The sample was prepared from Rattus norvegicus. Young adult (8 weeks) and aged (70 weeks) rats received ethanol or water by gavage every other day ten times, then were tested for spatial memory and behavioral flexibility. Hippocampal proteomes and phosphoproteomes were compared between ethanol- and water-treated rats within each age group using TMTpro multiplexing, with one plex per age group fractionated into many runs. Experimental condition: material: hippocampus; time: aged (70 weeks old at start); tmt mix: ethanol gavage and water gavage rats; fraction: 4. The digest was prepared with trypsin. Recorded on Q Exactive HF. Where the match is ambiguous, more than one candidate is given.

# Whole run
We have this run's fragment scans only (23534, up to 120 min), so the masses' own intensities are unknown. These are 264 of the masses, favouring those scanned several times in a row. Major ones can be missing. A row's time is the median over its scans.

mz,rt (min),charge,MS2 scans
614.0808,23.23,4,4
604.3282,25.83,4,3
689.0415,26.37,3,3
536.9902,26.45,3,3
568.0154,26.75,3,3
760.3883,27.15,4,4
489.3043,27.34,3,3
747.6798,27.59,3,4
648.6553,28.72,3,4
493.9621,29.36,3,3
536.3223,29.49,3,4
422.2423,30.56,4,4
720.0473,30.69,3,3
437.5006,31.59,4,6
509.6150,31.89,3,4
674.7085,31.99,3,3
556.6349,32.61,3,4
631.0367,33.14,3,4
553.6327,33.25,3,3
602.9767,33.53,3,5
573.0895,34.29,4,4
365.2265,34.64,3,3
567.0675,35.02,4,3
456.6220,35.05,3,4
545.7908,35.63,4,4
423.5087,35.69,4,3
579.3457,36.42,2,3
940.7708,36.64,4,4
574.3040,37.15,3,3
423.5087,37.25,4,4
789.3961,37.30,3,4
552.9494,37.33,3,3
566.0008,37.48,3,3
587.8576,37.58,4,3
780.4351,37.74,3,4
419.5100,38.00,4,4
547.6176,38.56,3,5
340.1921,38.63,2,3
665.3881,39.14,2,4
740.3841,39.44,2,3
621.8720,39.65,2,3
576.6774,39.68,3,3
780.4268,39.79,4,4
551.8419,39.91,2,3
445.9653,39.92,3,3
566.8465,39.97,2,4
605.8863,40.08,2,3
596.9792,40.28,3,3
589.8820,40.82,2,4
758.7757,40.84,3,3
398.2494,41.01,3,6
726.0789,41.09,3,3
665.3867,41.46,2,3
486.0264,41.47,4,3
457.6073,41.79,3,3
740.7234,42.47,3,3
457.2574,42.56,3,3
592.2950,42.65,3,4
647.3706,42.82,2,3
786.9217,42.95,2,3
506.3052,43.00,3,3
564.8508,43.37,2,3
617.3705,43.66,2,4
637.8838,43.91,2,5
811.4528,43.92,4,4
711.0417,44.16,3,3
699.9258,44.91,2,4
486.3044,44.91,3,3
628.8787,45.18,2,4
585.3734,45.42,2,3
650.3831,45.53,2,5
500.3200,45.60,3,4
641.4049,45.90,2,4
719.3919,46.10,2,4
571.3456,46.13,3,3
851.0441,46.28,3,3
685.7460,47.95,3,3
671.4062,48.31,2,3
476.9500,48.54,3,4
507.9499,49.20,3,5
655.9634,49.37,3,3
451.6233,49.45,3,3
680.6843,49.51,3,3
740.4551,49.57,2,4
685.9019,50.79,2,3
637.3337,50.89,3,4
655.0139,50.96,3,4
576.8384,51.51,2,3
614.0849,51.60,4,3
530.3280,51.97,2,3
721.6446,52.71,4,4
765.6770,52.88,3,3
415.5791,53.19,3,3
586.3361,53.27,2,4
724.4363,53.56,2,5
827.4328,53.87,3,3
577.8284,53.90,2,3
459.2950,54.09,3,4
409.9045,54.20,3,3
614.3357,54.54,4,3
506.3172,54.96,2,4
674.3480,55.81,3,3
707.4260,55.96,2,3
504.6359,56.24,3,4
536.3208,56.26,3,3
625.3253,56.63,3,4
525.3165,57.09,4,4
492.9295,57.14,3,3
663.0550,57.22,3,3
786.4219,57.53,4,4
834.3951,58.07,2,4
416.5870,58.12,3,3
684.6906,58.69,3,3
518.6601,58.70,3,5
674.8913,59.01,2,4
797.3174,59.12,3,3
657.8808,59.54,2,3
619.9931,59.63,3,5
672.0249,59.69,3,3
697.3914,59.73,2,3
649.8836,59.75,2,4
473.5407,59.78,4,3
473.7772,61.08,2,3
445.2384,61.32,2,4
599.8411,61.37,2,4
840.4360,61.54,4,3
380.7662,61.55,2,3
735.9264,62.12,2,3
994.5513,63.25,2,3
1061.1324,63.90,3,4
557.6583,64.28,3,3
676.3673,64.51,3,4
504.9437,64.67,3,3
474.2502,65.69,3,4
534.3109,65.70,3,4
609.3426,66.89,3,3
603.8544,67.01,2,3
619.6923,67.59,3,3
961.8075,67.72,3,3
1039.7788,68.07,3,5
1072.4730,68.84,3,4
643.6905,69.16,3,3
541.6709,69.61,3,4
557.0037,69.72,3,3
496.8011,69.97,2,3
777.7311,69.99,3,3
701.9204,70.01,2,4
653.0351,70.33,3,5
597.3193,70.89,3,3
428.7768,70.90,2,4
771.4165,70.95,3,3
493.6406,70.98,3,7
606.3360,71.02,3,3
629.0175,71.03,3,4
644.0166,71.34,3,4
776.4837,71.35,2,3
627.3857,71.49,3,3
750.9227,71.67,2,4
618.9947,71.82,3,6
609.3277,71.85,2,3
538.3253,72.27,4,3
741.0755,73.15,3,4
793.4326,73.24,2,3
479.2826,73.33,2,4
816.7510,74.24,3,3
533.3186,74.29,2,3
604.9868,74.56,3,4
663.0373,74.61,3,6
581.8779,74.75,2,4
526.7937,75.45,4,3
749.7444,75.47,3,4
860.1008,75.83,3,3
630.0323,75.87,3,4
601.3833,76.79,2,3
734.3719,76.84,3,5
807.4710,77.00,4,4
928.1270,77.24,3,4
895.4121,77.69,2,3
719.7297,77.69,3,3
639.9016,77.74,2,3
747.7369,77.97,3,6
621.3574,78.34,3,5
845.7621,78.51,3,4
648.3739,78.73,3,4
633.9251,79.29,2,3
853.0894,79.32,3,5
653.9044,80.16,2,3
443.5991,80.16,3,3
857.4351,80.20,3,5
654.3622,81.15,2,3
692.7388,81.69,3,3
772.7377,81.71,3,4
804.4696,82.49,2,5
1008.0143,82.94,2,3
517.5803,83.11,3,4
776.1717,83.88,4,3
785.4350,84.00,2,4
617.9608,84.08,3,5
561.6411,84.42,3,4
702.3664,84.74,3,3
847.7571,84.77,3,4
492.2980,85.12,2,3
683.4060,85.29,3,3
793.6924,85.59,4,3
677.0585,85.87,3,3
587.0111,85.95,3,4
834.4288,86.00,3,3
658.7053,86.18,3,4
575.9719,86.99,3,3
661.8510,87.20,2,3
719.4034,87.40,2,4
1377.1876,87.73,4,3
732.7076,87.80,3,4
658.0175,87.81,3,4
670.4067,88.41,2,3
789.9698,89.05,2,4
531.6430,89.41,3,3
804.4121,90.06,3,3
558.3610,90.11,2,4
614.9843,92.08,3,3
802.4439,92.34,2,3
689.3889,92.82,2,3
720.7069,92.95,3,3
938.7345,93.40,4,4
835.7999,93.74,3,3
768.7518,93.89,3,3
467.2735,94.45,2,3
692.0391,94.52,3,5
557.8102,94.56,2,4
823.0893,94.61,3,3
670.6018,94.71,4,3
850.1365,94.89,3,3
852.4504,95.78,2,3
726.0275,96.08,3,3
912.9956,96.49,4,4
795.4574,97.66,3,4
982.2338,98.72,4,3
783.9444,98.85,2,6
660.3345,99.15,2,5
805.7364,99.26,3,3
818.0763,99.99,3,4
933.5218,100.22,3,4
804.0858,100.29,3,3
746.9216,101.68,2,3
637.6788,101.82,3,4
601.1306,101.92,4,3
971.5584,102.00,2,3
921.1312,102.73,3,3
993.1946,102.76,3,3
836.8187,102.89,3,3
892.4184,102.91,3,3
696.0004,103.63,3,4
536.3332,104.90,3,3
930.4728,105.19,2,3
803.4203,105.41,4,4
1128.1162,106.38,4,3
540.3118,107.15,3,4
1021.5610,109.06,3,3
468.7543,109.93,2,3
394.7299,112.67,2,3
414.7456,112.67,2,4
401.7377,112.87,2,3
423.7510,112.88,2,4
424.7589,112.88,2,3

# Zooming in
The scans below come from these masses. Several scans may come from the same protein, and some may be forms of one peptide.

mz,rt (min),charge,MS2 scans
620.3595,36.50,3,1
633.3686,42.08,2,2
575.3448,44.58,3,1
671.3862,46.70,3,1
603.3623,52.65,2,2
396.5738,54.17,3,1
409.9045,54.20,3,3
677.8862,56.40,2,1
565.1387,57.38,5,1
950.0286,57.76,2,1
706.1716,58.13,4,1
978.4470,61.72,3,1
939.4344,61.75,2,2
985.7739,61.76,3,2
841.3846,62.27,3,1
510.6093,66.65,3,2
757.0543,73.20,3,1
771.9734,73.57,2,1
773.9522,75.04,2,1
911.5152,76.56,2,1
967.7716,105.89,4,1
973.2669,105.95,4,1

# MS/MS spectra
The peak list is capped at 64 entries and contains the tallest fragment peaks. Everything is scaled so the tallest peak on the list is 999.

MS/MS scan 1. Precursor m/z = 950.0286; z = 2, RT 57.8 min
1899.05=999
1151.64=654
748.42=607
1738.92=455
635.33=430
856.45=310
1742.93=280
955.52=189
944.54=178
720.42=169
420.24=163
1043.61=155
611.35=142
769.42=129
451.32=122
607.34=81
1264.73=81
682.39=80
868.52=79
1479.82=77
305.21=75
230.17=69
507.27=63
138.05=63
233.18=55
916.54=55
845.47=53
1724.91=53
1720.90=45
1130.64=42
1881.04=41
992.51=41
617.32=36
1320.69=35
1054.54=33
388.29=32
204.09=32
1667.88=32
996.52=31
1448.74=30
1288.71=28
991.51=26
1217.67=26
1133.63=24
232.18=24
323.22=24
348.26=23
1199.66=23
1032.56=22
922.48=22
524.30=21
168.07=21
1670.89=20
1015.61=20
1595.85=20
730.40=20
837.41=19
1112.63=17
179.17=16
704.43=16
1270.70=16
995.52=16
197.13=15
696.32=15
Fragment matches:
mz,ion
451.32,y1
1151.64,y7
1264.73,y8
1479.82,y10
420.24,b1
507.27,b2
635.33,b3
748.42,b4
1448.74,b10
1133.63,y7-H2O
617.32,b3-H2O
730.40,b4-H2O
607.34,a3
720.42,a4
1899.05,precursor
305.21,intact tag
Match: (+304.21)-DSQLQEMAQLK(+304.21) (prob. 0.98)

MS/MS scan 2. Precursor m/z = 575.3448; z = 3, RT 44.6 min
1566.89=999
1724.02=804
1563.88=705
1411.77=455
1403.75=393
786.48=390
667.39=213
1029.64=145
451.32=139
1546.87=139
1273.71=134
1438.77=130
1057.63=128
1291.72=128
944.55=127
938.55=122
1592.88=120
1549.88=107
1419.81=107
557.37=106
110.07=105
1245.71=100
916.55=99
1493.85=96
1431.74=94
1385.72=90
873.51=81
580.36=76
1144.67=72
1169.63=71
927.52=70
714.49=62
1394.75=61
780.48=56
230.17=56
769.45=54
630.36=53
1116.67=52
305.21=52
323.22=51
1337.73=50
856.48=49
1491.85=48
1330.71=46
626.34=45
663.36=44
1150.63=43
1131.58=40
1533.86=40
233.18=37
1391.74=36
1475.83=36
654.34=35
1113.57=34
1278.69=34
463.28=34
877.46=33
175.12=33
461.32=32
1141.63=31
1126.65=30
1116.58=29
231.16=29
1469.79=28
Fragment matches:
mz,ion
451.32,y1
580.36,y2
667.39,y3
780.48,y4
938.55,y6
1150.63,y8
461.32,b1
231.16,b1 2+
786.48,b4
873.51,b5
944.55,b6
1057.63,b7
1144.67,b8
1273.71,b9
1245.71,y9-H2O
557.37,b2-NH3
769.45,b4-NH3
856.48,b5-NH3
927.52,b6-NH3
1126.65,b8-H2O
916.55,a6
1029.64,a7
1116.67,a8
1724.02,precursor
305.21,intact tag
Match: (+304.21)-RLPDSALSEK(+304.21) (prob. 0.99)

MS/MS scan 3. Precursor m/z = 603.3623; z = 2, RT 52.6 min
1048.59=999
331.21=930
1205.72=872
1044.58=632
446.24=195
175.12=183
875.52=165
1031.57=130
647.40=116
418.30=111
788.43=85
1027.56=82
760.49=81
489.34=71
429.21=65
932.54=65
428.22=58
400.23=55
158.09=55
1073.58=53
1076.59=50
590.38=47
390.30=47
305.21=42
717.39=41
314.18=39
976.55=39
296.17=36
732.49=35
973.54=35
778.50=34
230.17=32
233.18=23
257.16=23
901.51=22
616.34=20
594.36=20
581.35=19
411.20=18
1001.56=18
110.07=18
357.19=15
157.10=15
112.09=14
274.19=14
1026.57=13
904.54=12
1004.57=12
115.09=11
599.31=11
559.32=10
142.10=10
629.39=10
Fragment matches:
mz,ion
175.12,y1
274.19,y2
331.21,y3
446.24,y4
559.32,y5
616.34,y6
717.39,y7
788.43,y8
418.30,b1
489.34,b2
590.38,b3
647.40,b4
760.49,b5
875.52,b6
932.54,b7
158.09,y1-NH3
257.16,y2-NH3
314.18,y3-NH3
428.22,y4-H2O
429.21,y4-NH3
599.31,y6-NH3
629.39,b4-H2O
390.30,a1
732.49,a5
904.54,a7
594.36,precursor-H2O 2+
1205.72,precursor
157.10,internal-GV
112.09,R-NH3 immonium
305.21,intact tag
Match: (+304.21)-LATGLDGVR (prob. 0.99)

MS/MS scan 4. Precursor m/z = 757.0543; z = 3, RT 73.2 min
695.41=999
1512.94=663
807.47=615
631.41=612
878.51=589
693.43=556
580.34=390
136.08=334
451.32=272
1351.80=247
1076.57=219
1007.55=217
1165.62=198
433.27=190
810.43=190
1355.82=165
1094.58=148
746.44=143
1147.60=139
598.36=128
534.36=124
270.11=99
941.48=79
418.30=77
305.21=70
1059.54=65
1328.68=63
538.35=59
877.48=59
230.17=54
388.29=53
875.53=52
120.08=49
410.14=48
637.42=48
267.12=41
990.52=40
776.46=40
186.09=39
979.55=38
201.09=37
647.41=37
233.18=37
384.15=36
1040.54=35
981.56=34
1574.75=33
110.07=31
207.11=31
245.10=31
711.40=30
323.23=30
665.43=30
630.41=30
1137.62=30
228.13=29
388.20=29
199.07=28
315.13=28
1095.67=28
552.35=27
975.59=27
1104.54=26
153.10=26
Fragment matches:
mz,ion
451.32,y1
598.36,y2
695.41,y3
810.43,y4
941.48,y5
1104.54,y6
433.27,b1
580.34,b2
693.43,b3
807.47,b4
878.51,b5
1007.55,b6
1094.58,b7
1165.62,b8
1328.68,b9
1574.75,b11
534.36,y2-CH4SO
631.41,y3-CH4SO
746.44,y4-CH4SO
877.48,y5-CH4SO
1040.54,y6-CH4SO
990.52,b6-NH3
1076.57,b7-H2O
1147.60,b8-H2O
552.35,a2
665.43,a3
979.55,a6
1137.62,a8
186.09,internal-NA
201.09,internal-AE
228.13,internal-LN
245.10,internal-PM(+15.99)
315.13,internal-NAE
410.14,internal-YMD
120.08,F immonium
136.08,Y immonium
305.21,intact tag
Match: (+304.21)-QFLNAESAYMDPM(+15.99)K(+304.21) (prob. 0.99)

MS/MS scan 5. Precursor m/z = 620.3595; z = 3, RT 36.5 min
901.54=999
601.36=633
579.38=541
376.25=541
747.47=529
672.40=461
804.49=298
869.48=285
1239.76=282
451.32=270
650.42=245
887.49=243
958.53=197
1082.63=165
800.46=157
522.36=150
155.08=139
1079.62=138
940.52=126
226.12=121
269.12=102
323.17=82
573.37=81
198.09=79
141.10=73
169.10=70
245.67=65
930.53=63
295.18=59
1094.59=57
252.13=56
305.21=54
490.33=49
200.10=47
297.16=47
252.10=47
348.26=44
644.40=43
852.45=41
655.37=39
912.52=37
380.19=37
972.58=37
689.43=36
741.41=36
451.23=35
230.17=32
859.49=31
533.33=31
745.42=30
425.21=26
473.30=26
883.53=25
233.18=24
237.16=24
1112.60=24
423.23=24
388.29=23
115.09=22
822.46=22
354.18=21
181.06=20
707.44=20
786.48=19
Fragment matches:
mz,ion
451.32,y1
522.36,y2
579.38,y3
650.42,y4
747.47,y5
804.49,y6
901.54,y7
972.58,y8
376.25,b1
473.30,b2
601.36,b3
672.40,b4
800.46,b5
887.49,b6
958.53,b7
1112.60,b9
655.37,b4-NH3
869.48,b6-H2O
940.52,b7-H2O
1094.59,b9-H2O
348.26,a1
573.37,a3
644.40,a4
859.49,a6
930.53,a7
141.10,internal-AP-CO
155.08,internal-PG
169.10,internal-AP
200.10,internal-QA
226.12,internal-PQ
252.13,internal-PGP
297.16,internal-PQA
323.17,internal-APGP
380.19,internal-PGPAG
425.21,internal-PQAQ
451.23,internal-PGPAGA
305.21,intact tag
Match: (+304.21)-APQAQSAPGPAGAK(+304.21) (prob. 0.99)

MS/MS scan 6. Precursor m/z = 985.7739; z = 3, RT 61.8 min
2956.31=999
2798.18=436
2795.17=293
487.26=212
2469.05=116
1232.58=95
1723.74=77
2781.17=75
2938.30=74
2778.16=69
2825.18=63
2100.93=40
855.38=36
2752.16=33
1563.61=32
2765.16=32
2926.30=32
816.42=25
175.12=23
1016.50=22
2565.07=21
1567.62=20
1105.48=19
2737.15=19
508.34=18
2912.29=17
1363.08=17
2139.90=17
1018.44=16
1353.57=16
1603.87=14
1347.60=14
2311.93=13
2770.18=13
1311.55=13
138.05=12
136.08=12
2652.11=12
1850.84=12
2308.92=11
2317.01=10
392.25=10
Fragment matches: no ion series assigned
Match: none found

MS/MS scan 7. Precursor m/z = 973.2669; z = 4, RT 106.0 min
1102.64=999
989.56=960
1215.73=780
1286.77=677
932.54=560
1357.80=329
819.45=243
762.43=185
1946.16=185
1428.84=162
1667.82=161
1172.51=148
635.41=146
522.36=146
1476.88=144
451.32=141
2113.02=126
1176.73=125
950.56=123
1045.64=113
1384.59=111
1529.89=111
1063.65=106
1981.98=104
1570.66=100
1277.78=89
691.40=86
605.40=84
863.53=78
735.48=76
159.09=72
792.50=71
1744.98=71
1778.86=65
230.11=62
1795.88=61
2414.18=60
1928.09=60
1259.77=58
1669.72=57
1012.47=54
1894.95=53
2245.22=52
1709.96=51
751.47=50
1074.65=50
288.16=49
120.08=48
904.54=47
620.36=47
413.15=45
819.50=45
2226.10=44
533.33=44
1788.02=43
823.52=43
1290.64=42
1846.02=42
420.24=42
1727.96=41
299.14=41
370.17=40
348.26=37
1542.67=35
Fragment matches:
mz,ion
451.32,y1
635.41,y3
1667.82,y13
1795.88,y14
1894.95,y15
1981.98,y16
2113.02,y17
2226.10,y18
2414.18,y20
735.48,b4
792.50,b5
863.53,b6
950.56,b7
1063.65,b8
1176.73,b9
1277.78,b10
1476.88,b12
1778.86,y14-NH3
1045.64,b8-H2O
1259.77,b10-H2O
370.17,internal-GQPS
120.08,F immonium
Match: (+304.21)-LFGLGASLLTQASTLMSVQPEADTQGQPSPSK(+304.21) + a sodium ion in place of a proton (+21.982 Da) (site open) (prob. 0.90)

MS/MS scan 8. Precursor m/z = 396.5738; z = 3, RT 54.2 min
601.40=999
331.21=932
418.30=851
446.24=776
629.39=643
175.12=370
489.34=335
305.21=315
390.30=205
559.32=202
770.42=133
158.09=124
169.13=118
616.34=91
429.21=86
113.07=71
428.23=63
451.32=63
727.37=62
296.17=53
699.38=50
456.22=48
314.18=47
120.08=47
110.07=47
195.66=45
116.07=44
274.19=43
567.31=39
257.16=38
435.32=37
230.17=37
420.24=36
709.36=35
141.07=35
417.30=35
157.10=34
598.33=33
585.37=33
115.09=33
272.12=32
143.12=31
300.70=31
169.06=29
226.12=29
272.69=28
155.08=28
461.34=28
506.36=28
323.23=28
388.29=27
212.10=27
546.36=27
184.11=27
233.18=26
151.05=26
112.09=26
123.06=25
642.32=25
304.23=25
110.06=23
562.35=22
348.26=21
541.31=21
Relative to scan 3, the neutral mass is about 18.01 Da lighter. Recurring here: that scan's b1, b2, y1, y2, y3, y4, y5 and y6. Moved by the same mass: that scan's b4 to 629.39, y7 to 699.38, y8 to 770.42.
Fragment matches:
mz,ion
175.12,y1
274.19,y2
331.21,y3
446.24,y4
559.32,y5
616.34,y6
699.38,y7
770.42,y8
418.30,b1
489.34,b2
629.39,b4
158.09,y1-NH3
257.16,y2-NH3
314.18,y3-NH3
428.23,y4-H2O
429.21,y4-NH3
541.31,y5-H2O
598.33,y6-H2O
390.30,a1
461.34,a2
601.40,a4
113.07,internal-T(-18.01)G-CO
123.06,internal-T(-18.01)G-H2O
141.07,internal-T(-18.01)G
155.08,internal-AT(-18.01)
157.10,internal-GV
212.10,internal-AT(-18.01)G
272.12,internal-DGV
112.09,R-NH3 immonium
305.21,intact tag
Match: (+304.21)-LAT(-18.01)GLDGVR (prob. 0.90)

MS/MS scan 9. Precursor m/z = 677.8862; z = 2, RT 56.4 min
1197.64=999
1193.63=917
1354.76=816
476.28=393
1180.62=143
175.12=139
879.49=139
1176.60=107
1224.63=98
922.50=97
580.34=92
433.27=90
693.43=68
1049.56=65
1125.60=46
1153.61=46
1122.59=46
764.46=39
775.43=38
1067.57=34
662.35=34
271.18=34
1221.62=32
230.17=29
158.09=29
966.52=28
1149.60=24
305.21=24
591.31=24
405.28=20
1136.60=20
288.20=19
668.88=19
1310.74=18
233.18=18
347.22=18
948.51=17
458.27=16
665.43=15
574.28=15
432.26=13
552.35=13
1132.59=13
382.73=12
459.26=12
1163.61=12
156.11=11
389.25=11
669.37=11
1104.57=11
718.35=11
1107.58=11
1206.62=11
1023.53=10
Fragment matches:
mz,ion
175.12,y1
288.20,y2
389.25,y3
476.28,y4
591.31,y5
662.35,y6
775.43,y7
922.50,y8
433.27,b1
580.34,b2
693.43,b3
764.46,b4
879.49,b5
966.52,b6
1067.57,b7
158.09,y1-NH3
271.18,y2-NH3
458.27,y4-H2O
459.26,y4-NH3
574.28,y5-NH3
948.51,b6-H2O
1049.56,b7-H2O
405.28,a1
552.35,a2
665.43,a3
668.88,precursor-H2O 2+
669.37,precursor-NH3 2+
1354.76,precursor
305.21,intact tag
Match: (+304.21)-QFIADSTLR (prob. 0.99)

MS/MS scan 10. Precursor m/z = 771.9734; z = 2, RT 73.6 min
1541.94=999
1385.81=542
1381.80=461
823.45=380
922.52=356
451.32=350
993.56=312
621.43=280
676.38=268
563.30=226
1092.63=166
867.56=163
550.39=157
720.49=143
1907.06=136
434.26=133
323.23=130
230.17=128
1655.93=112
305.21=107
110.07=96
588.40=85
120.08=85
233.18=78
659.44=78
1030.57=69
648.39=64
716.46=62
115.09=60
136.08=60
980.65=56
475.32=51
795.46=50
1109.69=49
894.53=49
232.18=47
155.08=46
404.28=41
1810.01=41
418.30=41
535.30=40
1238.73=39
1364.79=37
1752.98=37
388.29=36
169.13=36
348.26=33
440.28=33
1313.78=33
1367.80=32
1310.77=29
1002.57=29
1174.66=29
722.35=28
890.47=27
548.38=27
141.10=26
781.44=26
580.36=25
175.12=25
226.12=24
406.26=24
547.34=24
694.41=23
Fragment matches:
mz,ion
451.32,y1
550.39,y2
621.43,y3
720.49,y4
867.56,y5
980.65,y6
1109.69,y7
434.26,b1
563.30,b2
676.38,b3
823.45,b4
922.52,b5
993.56,b6
1092.63,b7
406.26,a1
535.30,a2
648.39,a3
795.46,a4
894.53,a5
120.08,F immonium
305.21,intact tag
Match: (+304.21)-EEIFVAVK(+304.21) (prob. 0.99)

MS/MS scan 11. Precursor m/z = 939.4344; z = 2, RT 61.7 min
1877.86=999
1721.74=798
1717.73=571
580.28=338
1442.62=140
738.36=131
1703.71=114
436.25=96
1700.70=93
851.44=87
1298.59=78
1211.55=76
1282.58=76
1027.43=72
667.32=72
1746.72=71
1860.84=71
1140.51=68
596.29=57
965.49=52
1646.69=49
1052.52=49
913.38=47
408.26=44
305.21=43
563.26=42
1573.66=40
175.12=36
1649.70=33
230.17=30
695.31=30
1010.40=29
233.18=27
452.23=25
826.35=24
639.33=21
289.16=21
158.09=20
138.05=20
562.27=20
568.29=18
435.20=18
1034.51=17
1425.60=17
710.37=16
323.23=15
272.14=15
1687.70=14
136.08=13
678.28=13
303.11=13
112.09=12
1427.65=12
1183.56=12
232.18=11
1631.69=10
Fragment matches:
mz,ion
175.12,y1
289.16,y3
452.23,y4
580.28,y5
695.31,y6
826.35,y7
913.38,y8
1027.43,y9
1140.51,y10
1211.55,y11
1282.58,y12
1442.62,y13
436.25,b1
596.29,b2
667.32,b3
738.36,b4
851.44,b5
965.49,b6
1052.52,b7
1183.56,b8
1298.59,b9
158.09,y1-NH3
272.14,y3-NH3
435.20,y4-NH3
563.26,y5-NH3
678.28,y6-NH3
1010.40,y9-NH3
1425.60,y13-NH3
1034.51,b7-H2O
408.26,a1
568.29,a2
639.33,a3
710.37,a4
1877.86,precursor
303.11,internal-C(+57.02)AA
112.09,R-NH3 immonium
136.08,Y immonium
305.21,intact tag
Match: (+304.21)-MC(+57.02)AALNSMDQYGGR (prob. 0.99)

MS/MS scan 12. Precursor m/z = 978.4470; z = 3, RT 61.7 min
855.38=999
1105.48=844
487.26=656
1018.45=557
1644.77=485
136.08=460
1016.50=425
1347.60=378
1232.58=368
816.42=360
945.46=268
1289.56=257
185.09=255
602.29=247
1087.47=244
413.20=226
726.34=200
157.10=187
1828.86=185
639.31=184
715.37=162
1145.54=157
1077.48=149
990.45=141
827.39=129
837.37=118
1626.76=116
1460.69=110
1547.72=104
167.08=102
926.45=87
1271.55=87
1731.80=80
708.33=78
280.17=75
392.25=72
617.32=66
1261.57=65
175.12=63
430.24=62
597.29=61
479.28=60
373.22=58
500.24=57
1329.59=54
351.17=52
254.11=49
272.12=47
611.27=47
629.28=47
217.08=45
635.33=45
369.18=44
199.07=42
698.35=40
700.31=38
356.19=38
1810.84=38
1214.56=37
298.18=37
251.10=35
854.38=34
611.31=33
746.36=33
Fragment matches:
mz,ion
175.12,y1
373.22,y3
430.24,y4
487.26,y5
602.29,y6
715.37,y7
816.42,y8
945.46,y9
1016.50,y10
1145.54,y11
1232.58,y12
1347.60,y13
1460.69,y14
1547.72,y15
1644.77,y16
1731.80,y17
1828.86,y18
1271.55,y24 2+
392.25,b1
479.28,b2
639.31,b3
726.34,b4
855.38,b5
1018.45,b6
1105.48,b7
1289.56,b9
356.19,y3-NH3
698.35,y7-NH3
1214.56,y12-H2O
1329.59,y13-H2O
1626.76,y16-H2O
1810.84,y18-H2O
708.33,b4-H2O
837.37,b5-H2O
1087.47,b7-H2O
611.31,a3
827.39,a5
990.45,a6
1077.48,a7
1261.57,a9
157.10,internal-SP-CO
167.08,internal-SP-H2O
185.09,internal-SP
199.07,internal-SE-H2O
217.08,internal-SE
251.10,internal-YS
254.11,internal-SPS-H2O
272.12,internal-SPS
280.17,internal-PSL-H2O
298.18,internal-PSL
369.18,internal-SPSP
413.20,internal-PSLD
500.24,internal-PSLDS
597.29,internal-PSPSLD
629.28,internal-PSLDSE
136.08,Y immonium
Match: (+304.21)-SSC(+57.02)SEYSPSPSLDSEAETLDGGPTR (prob. 0.99)

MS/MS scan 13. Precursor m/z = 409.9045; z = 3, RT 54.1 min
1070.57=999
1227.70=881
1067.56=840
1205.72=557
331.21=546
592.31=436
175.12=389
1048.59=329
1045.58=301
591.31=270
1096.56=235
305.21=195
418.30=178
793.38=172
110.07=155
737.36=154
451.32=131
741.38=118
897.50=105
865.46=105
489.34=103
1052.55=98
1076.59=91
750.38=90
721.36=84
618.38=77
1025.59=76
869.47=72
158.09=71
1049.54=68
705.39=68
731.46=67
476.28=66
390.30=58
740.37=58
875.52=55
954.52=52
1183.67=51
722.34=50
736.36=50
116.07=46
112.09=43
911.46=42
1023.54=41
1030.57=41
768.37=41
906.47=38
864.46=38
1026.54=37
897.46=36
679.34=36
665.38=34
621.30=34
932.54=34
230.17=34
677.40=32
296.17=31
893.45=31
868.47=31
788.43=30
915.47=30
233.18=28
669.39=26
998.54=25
Compared with scan 3, the neutral mass is about 21.98 Da heavier. Shared peaks include that scan's b1, b2, y1 and y3. Shifted by that mass: that scan's b6 to 897.50, b7 to 954.52.
Fragment matches:
mz,ion
175.12,y1
331.21,y3
418.30,b1
489.34,b2
897.50,b6
954.52,b7
158.09,y1-NH3
621.30,y6-NH3
721.36,y7-H2O
722.34,y7-NH3
793.38,y8-NH3
390.30,a1
1227.70,precursor
112.09,R-NH3 immonium
305.21,intact tag
Match: (+304.21)-LATGLDGVR, carrying a sodium ion in place of a proton (+21.982 Da) at an undetermined site (prob. 0.90)

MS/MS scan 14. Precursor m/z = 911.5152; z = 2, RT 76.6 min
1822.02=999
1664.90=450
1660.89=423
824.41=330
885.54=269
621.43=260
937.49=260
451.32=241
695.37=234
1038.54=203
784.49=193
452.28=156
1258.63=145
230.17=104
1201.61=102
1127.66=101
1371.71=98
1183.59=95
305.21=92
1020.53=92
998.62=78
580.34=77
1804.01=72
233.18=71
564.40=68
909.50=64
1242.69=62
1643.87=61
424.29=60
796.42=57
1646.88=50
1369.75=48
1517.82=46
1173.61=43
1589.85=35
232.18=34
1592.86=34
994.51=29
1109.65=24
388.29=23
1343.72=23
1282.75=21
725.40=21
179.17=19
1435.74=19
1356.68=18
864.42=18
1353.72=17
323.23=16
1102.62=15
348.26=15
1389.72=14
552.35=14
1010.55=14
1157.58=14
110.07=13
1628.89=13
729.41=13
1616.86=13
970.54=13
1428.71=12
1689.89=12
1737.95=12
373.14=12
Fragment matches:
mz,ion
451.32,y1
564.40,y2
621.43,y3
784.49,y4
885.54,y5
998.62,y6
1127.66,y7
1242.69,y8
452.28,b1
580.34,b2
695.37,b3
824.41,b4
937.49,b5
1038.54,b6
1201.61,b7
1258.63,b8
1371.71,b9
1109.65,y7-H2O
1020.53,b6-H2O
1183.59,b7-H2O
424.29,a1
552.35,a2
796.42,a4
909.50,a5
1010.55,a6
1173.61,a7
1343.72,a9
1822.02,precursor
373.14,internal-QDE
305.21,intact tag
Match: (+304.21)-FQDEITYGLK(+304.21) (prob. 0.99)

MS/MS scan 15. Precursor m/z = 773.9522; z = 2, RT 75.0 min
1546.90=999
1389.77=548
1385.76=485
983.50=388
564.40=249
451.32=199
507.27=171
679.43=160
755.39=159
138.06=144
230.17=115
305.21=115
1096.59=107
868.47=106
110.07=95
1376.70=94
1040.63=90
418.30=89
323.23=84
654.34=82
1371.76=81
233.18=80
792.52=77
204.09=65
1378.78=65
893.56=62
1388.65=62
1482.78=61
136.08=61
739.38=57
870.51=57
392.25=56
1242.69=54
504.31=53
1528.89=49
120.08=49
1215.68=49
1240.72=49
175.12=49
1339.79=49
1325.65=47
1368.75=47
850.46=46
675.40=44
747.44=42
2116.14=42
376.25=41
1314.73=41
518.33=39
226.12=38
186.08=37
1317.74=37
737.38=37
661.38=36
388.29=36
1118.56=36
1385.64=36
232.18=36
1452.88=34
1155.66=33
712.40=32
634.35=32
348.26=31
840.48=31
Fragment matches:
mz,ion
451.32,y1
564.40,y2
679.43,y3
792.52,y4
893.56,y5
1040.63,y6
1155.66,y7
392.25,b1
507.27,b2
654.34,b3
755.39,b4
868.47,b5
983.50,b6
1096.59,b7
737.38,b4-H2O
850.46,b5-H2O
840.48,a5
1546.90,precursor
120.08,F immonium
305.21,intact tag
Match: (+304.21)-SDFTIDLK(+304.21) (prob. 0.99)

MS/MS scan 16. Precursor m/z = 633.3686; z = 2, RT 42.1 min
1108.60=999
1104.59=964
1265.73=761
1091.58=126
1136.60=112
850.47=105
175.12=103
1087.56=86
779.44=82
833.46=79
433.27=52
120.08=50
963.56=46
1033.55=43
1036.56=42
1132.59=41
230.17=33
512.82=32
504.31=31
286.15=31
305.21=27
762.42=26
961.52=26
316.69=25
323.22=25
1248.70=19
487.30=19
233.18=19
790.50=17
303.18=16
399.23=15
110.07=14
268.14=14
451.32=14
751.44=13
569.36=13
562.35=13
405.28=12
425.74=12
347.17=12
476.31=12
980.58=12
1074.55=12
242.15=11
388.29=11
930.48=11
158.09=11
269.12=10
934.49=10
Fragment matches:
mz,ion
175.12,y1
303.18,y2
487.30,y4
762.42,y6
833.46,y7
433.27,b1
504.31,b2
779.44,b4
850.47,b5
963.56,b6
158.09,y1-NH3
286.15,y2-NH3
399.23,y3-NH3
405.28,a1
476.31,a2
751.44,a4
1265.73,precursor
120.08,F immonium
305.21,intact tag
Match: (+304.21)-QAQFALQR (prob. 0.99)

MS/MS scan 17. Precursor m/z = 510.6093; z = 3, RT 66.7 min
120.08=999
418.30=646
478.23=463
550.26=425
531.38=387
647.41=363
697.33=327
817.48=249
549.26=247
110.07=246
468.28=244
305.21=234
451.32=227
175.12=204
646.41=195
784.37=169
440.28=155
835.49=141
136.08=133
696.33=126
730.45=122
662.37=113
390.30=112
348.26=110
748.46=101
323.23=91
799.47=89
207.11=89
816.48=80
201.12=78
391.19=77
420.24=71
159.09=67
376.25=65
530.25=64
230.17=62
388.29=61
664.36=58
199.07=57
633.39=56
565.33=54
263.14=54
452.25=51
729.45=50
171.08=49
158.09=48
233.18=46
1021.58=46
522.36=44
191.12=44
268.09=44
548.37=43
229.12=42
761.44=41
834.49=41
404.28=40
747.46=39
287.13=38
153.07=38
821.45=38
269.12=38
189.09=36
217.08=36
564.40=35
Fragment matches:
mz,ion
175.12,y1
391.19,y3
478.23,y4
549.26,y5
696.33,y6
418.30,b1
531.38,b2
646.41,b3
747.46,b4
834.49,b5
158.09,y1-NH3
287.13,y2-NH3
729.45,b4-H2O
816.48,b5-H2O
390.30,a1
171.08,internal-TS-H2O
189.09,internal-TS
199.07,internal-DT-H2O
201.12,internal-LD-CO
217.08,internal-DT
229.12,internal-LD
120.08,F immonium
305.21,intact tag
Match: (+304.21)-LLDTSFASSER (prob. 0.99)

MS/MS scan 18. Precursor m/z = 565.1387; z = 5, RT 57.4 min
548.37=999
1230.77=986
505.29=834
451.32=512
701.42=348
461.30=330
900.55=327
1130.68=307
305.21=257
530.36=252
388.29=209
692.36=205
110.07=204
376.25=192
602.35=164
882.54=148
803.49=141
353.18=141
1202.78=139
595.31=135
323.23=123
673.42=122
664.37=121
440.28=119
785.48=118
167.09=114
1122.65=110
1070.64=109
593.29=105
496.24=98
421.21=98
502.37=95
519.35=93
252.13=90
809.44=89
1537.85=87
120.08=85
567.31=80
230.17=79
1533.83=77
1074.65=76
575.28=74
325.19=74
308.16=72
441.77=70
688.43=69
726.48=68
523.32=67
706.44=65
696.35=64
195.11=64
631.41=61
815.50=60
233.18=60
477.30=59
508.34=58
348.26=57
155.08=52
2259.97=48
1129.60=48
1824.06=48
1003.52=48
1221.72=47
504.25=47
Fragment matches:
mz,ion
451.32,y1
548.37,y2
706.44,y4
803.49,y5
900.55,y6
376.25,b1
505.29,b2
602.35,b3
701.42,b4
1230.77,b6
530.36,y2-H2O
631.41,y3-H2O
688.43,y4-H2O
785.48,y5-H2O
882.54,y6-H2O
441.77,y6-H2O 2+
348.26,a1
477.30,a2
673.42,a4
1202.78,a6
155.08,internal-PG
195.11,internal-PP
252.13,internal-PPG
353.18,internal-PPGT
421.21,internal-PPPE
496.24,internal-PPETA
593.29,internal-PPPETA
595.31,internal-PPETAV
726.48,internal-PVPK(+304.21)
305.21,intact tag
Match: (+304.21)-AEPVPK(+304.21)PPPETAVPPGTPK(+304.21) (prob. 0.99)

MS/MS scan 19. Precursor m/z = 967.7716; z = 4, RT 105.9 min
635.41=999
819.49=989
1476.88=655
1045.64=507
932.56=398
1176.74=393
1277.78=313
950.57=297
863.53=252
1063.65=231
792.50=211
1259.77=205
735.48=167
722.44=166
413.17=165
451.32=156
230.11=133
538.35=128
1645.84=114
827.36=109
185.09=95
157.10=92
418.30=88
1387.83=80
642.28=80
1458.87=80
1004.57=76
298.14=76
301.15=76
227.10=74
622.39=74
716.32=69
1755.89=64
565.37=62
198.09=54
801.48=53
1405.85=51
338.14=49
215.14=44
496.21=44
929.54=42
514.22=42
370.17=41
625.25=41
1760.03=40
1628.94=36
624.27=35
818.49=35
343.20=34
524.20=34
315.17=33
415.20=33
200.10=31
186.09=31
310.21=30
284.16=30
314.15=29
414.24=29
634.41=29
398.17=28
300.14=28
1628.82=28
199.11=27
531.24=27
Compared with scan 7, this peptide measures about 21.98 Da lighter. Recurring here: that scan's b6, b7, b8, b9, b10, b12, y1 and y3. Shifted by that mass: scan 7's y13 to 1645.84.
Fragment matches:
mz,ion
451.32,y1
538.35,y2
635.41,y3
722.44,y4
819.49,y5
1004.57,y7
1645.84,y13
418.30,b1
565.37,b2
622.39,b3
735.48,b4
792.50,b5
863.53,b6
950.57,b7
1063.65,b8
1176.74,b9
1277.78,b10
1405.85,b11
1476.88,b12
801.48,y5-H2O
929.54,y6-H2O
1628.82,y13-NH3
1755.89,y14-H2O
932.56,b7-H2O
1045.64,b8-H2O
1259.77,b10-H2O
1387.83,b11-H2O
1458.87,b12-H2O
1760.03,b15-H2O
157.10,internal-PS-CO
185.09,internal-PS
186.09,internal-QG
199.11,internal-PE-CO
200.10,internal-QA
215.14,internal-LT
227.10,internal-PE
230.11,internal-TQ
298.14,internal-PEA
301.15,internal-TQA
314.15,internal-QGQ
315.17,internal-SVQ
343.20,internal-LTQ
370.17,internal-GQPS
413.17,internal-PEAD
414.24,internal-LTQA
415.20,internal-TQGQ
514.22,internal-PEADT
642.28,internal-PEADTQ
Match: (+304.21)-LFGLGASLLTQASTLMSVQPEADTQGQPSPSK(+304.21) (prob. 0.99)

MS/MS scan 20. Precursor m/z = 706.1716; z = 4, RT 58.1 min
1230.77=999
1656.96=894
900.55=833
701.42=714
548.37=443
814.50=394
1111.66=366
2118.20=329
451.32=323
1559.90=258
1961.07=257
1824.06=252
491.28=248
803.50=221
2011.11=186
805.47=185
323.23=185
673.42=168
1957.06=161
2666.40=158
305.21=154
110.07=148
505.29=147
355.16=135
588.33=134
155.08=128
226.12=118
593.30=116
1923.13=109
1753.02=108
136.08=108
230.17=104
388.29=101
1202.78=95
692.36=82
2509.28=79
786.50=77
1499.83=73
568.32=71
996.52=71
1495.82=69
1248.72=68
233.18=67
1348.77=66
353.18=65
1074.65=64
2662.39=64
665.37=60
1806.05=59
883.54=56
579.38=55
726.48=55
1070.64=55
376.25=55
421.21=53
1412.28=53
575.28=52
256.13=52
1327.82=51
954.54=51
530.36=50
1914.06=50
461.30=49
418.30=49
Same neutral mass as scan 18, at another charge. The peaks in common include scan 18's b1, b2, b4, b6, y1, y2, y5 and y6.
Fragment matches:
mz,ion
451.32,y1
548.37,y2
803.50,y5
900.55,y6
376.25,b1
505.29,b2
701.42,b4
1230.77,b6
1327.82,b7
530.36,y2-H2O
673.42,a4
1202.78,a6
256.13,internal-PGT
353.18,internal-PPGT
421.21,internal-PPPE
593.30,internal-PPPETA
726.48,internal-PVPK(+304.21)
305.21,intact tag
Match: (+304.21)-AEPVPK(+304.21)PPPETAVPPGTPK(+304.21) (prob. 0.99)

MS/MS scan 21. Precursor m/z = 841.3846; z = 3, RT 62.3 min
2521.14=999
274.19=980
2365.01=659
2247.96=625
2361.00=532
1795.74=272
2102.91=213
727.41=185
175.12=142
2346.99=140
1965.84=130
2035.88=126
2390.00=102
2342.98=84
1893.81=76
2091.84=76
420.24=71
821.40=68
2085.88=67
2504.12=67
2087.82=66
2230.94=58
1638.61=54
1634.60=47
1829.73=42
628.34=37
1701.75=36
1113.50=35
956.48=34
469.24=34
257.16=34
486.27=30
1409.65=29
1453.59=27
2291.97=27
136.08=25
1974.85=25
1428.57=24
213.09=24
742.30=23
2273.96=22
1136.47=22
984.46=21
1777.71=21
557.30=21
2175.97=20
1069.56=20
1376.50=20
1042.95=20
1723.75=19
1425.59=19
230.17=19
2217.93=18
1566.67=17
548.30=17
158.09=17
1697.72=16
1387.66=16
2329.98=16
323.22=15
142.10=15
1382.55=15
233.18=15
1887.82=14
Fragment matches:
mz,ion
175.12,y1
274.19,y2
486.27,y4
557.30,y5
628.34,y6
727.41,y7
956.48,y9
1069.56,y10
1387.66,y13
1701.75,y15
1887.82,y17
1974.85,y18
2102.91,y19
420.24,b1
548.30,b2
821.40,b5
984.46,b6
1382.55,b9
1453.59,b10
1566.67,b11
1795.74,b13
1965.84,b15
158.09,y1-NH3
257.16,y2-NH3
469.24,y4-NH3
2085.88,y19-NH3
1042.95,y19-H2O 2+
2230.94,b18-H2O
1425.59,a10
136.08,Y immonium
Match: (+304.21)-DQSGEYEC(+57.02)SALNDVAAPDVR + a sodium ion in place of a proton (+21.982 Da) (site open) (prob. 0.90)

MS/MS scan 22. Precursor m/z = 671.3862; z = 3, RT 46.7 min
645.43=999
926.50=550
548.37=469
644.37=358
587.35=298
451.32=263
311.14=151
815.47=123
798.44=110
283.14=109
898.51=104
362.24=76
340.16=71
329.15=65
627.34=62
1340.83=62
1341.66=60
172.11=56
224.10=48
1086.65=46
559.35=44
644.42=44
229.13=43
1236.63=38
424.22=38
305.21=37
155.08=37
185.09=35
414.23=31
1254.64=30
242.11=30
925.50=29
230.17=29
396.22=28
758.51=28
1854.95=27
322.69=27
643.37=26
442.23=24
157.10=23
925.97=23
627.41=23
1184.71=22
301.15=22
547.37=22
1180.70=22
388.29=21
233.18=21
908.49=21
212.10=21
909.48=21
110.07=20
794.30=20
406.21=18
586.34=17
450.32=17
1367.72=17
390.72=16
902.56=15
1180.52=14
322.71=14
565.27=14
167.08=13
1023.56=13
Fragment matches:
mz,ion
451.32,y1
548.37,y2
645.43,y3
758.51,y4
902.56,y6
1086.65,y8
362.24,b1
587.35,b3
644.37,b4
798.44,b6
926.50,b7
1023.56,b8
1254.64,b11
1367.72,b12
627.41,y3-H2O
627.34,b4-NH3
908.49,b7-H2O
909.48,b7-NH3
1236.63,b11-H2O
559.35,a3
898.51,a7
155.08,internal-GP
157.10,internal-PS-CO
167.08,internal-PS-H2O
185.09,internal-PS
212.10,internal-GPG
224.10,internal-PSG-H2O
242.11,internal-PSG
283.14,internal-PQG
329.15,internal-PSGS
340.16,internal-QGPG
442.23,internal-PSGSL
565.27,internal-PQGPGQ
305.21,intact tag
Match: (+304.21)-GPQGPGQPSGSLPPK(+304.21) (prob. 0.99)

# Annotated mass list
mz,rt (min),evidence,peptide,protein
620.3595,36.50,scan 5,(+304.21)-APQAQSAPGPAGAK(+304.21),Bsn
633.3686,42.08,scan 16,(+304.21)-QAQFALQR,Bsn
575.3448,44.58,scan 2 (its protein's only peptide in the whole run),(+304.21)-RLPDSALSEK(+304.21),Plekho2 (rests on one peptide)
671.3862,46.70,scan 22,(+304.21)-GPQGPGQPSGSLPPK(+304.21),Bsn
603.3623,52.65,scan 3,(+304.21)-LATGLDGVR,Opcml
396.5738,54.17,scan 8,(+304.21)-LAT(-18.01)GLDGVR,Opcml
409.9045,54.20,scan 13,"(+304.21)-LATGLDGVR, carrying a sodium ion in place of a proton (+21.982 Da) at an undetermined site",Opcml
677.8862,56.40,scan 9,(+304.21)-QFIADSTLR,Bsn
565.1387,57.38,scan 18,(+304.21)-AEPVPK(+304.21)PPPETAVPPGTPK(+304.21),Bsn
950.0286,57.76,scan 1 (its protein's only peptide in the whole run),(+304.21)-DSQLQEMAQLK(+304.21),Atg16l1 (rests on one peptide)
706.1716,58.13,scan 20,(+304.21)-AEPVPK(+304.21)PPPETAVPPGTPK(+304.21),Bsn
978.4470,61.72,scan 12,(+304.21)-SSC(+57.02)SEYSPSPSLDSEAETLDGGPTR,Bsn
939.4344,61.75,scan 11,(+304.21)-MC(+57.02)AALNSMDQYGGR,Bsn
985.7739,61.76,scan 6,not assigned,-
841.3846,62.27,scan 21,(+304.21)-DQSGEYEC(+57.02)SALNDVAAPDVR with a sodium ion in place of a proton (+21.982 Da); the site is not settled,Opcml
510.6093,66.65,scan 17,(+304.21)-LLDTSFASSER,Bsn
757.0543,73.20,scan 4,(+304.21)-QFLNAESAYMDPM(+15.99)K(+304.21),Bsn
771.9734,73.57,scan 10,(+304.21)-EEIFVAVK(+304.21),B3glct
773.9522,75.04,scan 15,(+304.21)-SDFTIDLK(+304.21),B3glct
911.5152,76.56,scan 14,(+304.21)-FQDEITYGLK(+304.21),Bsn
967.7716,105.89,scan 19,(+304.21)-LFGLGASLLTQASTLMSVQPEADTQGQPSPSK(+304.21),Bsn
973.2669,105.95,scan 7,(+304.21)-LFGLGASLLTQASTLMSVQPEADTQGQPSPSK(+304.21) + a sodium ion in place of a proton (+21.982 Da) (site open),Bsn

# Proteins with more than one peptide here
- Scans 3, 8, 13 and 21: 2 peptides of Opioid-binding protein/cell adhesion molecule (Opcml, P32736). These scans cover residues 195-214 and 263-271 of its 345 residues.
- Scans 4, 5, 7, 9, 11, 12, 14, 16, 17, 18, 19, 20 and 22: 11 peptides of Protein bassoon (Bsn, O88778). These scans cover residues 347-378, 554-568, 613-631, 1116-1140, 1285-1298, 2094-2107, 2429-2436, 2800-2810, 2821-2829, 3399-3408 and 3871-3884 of its 3938 residues.
- Scans 10 and 15: 2 peptides of Beta 3-glucosyltransferase (B3glct, A0ABK0LW29). These scans cover residues 286-293 and 342-349 of its 573 residues.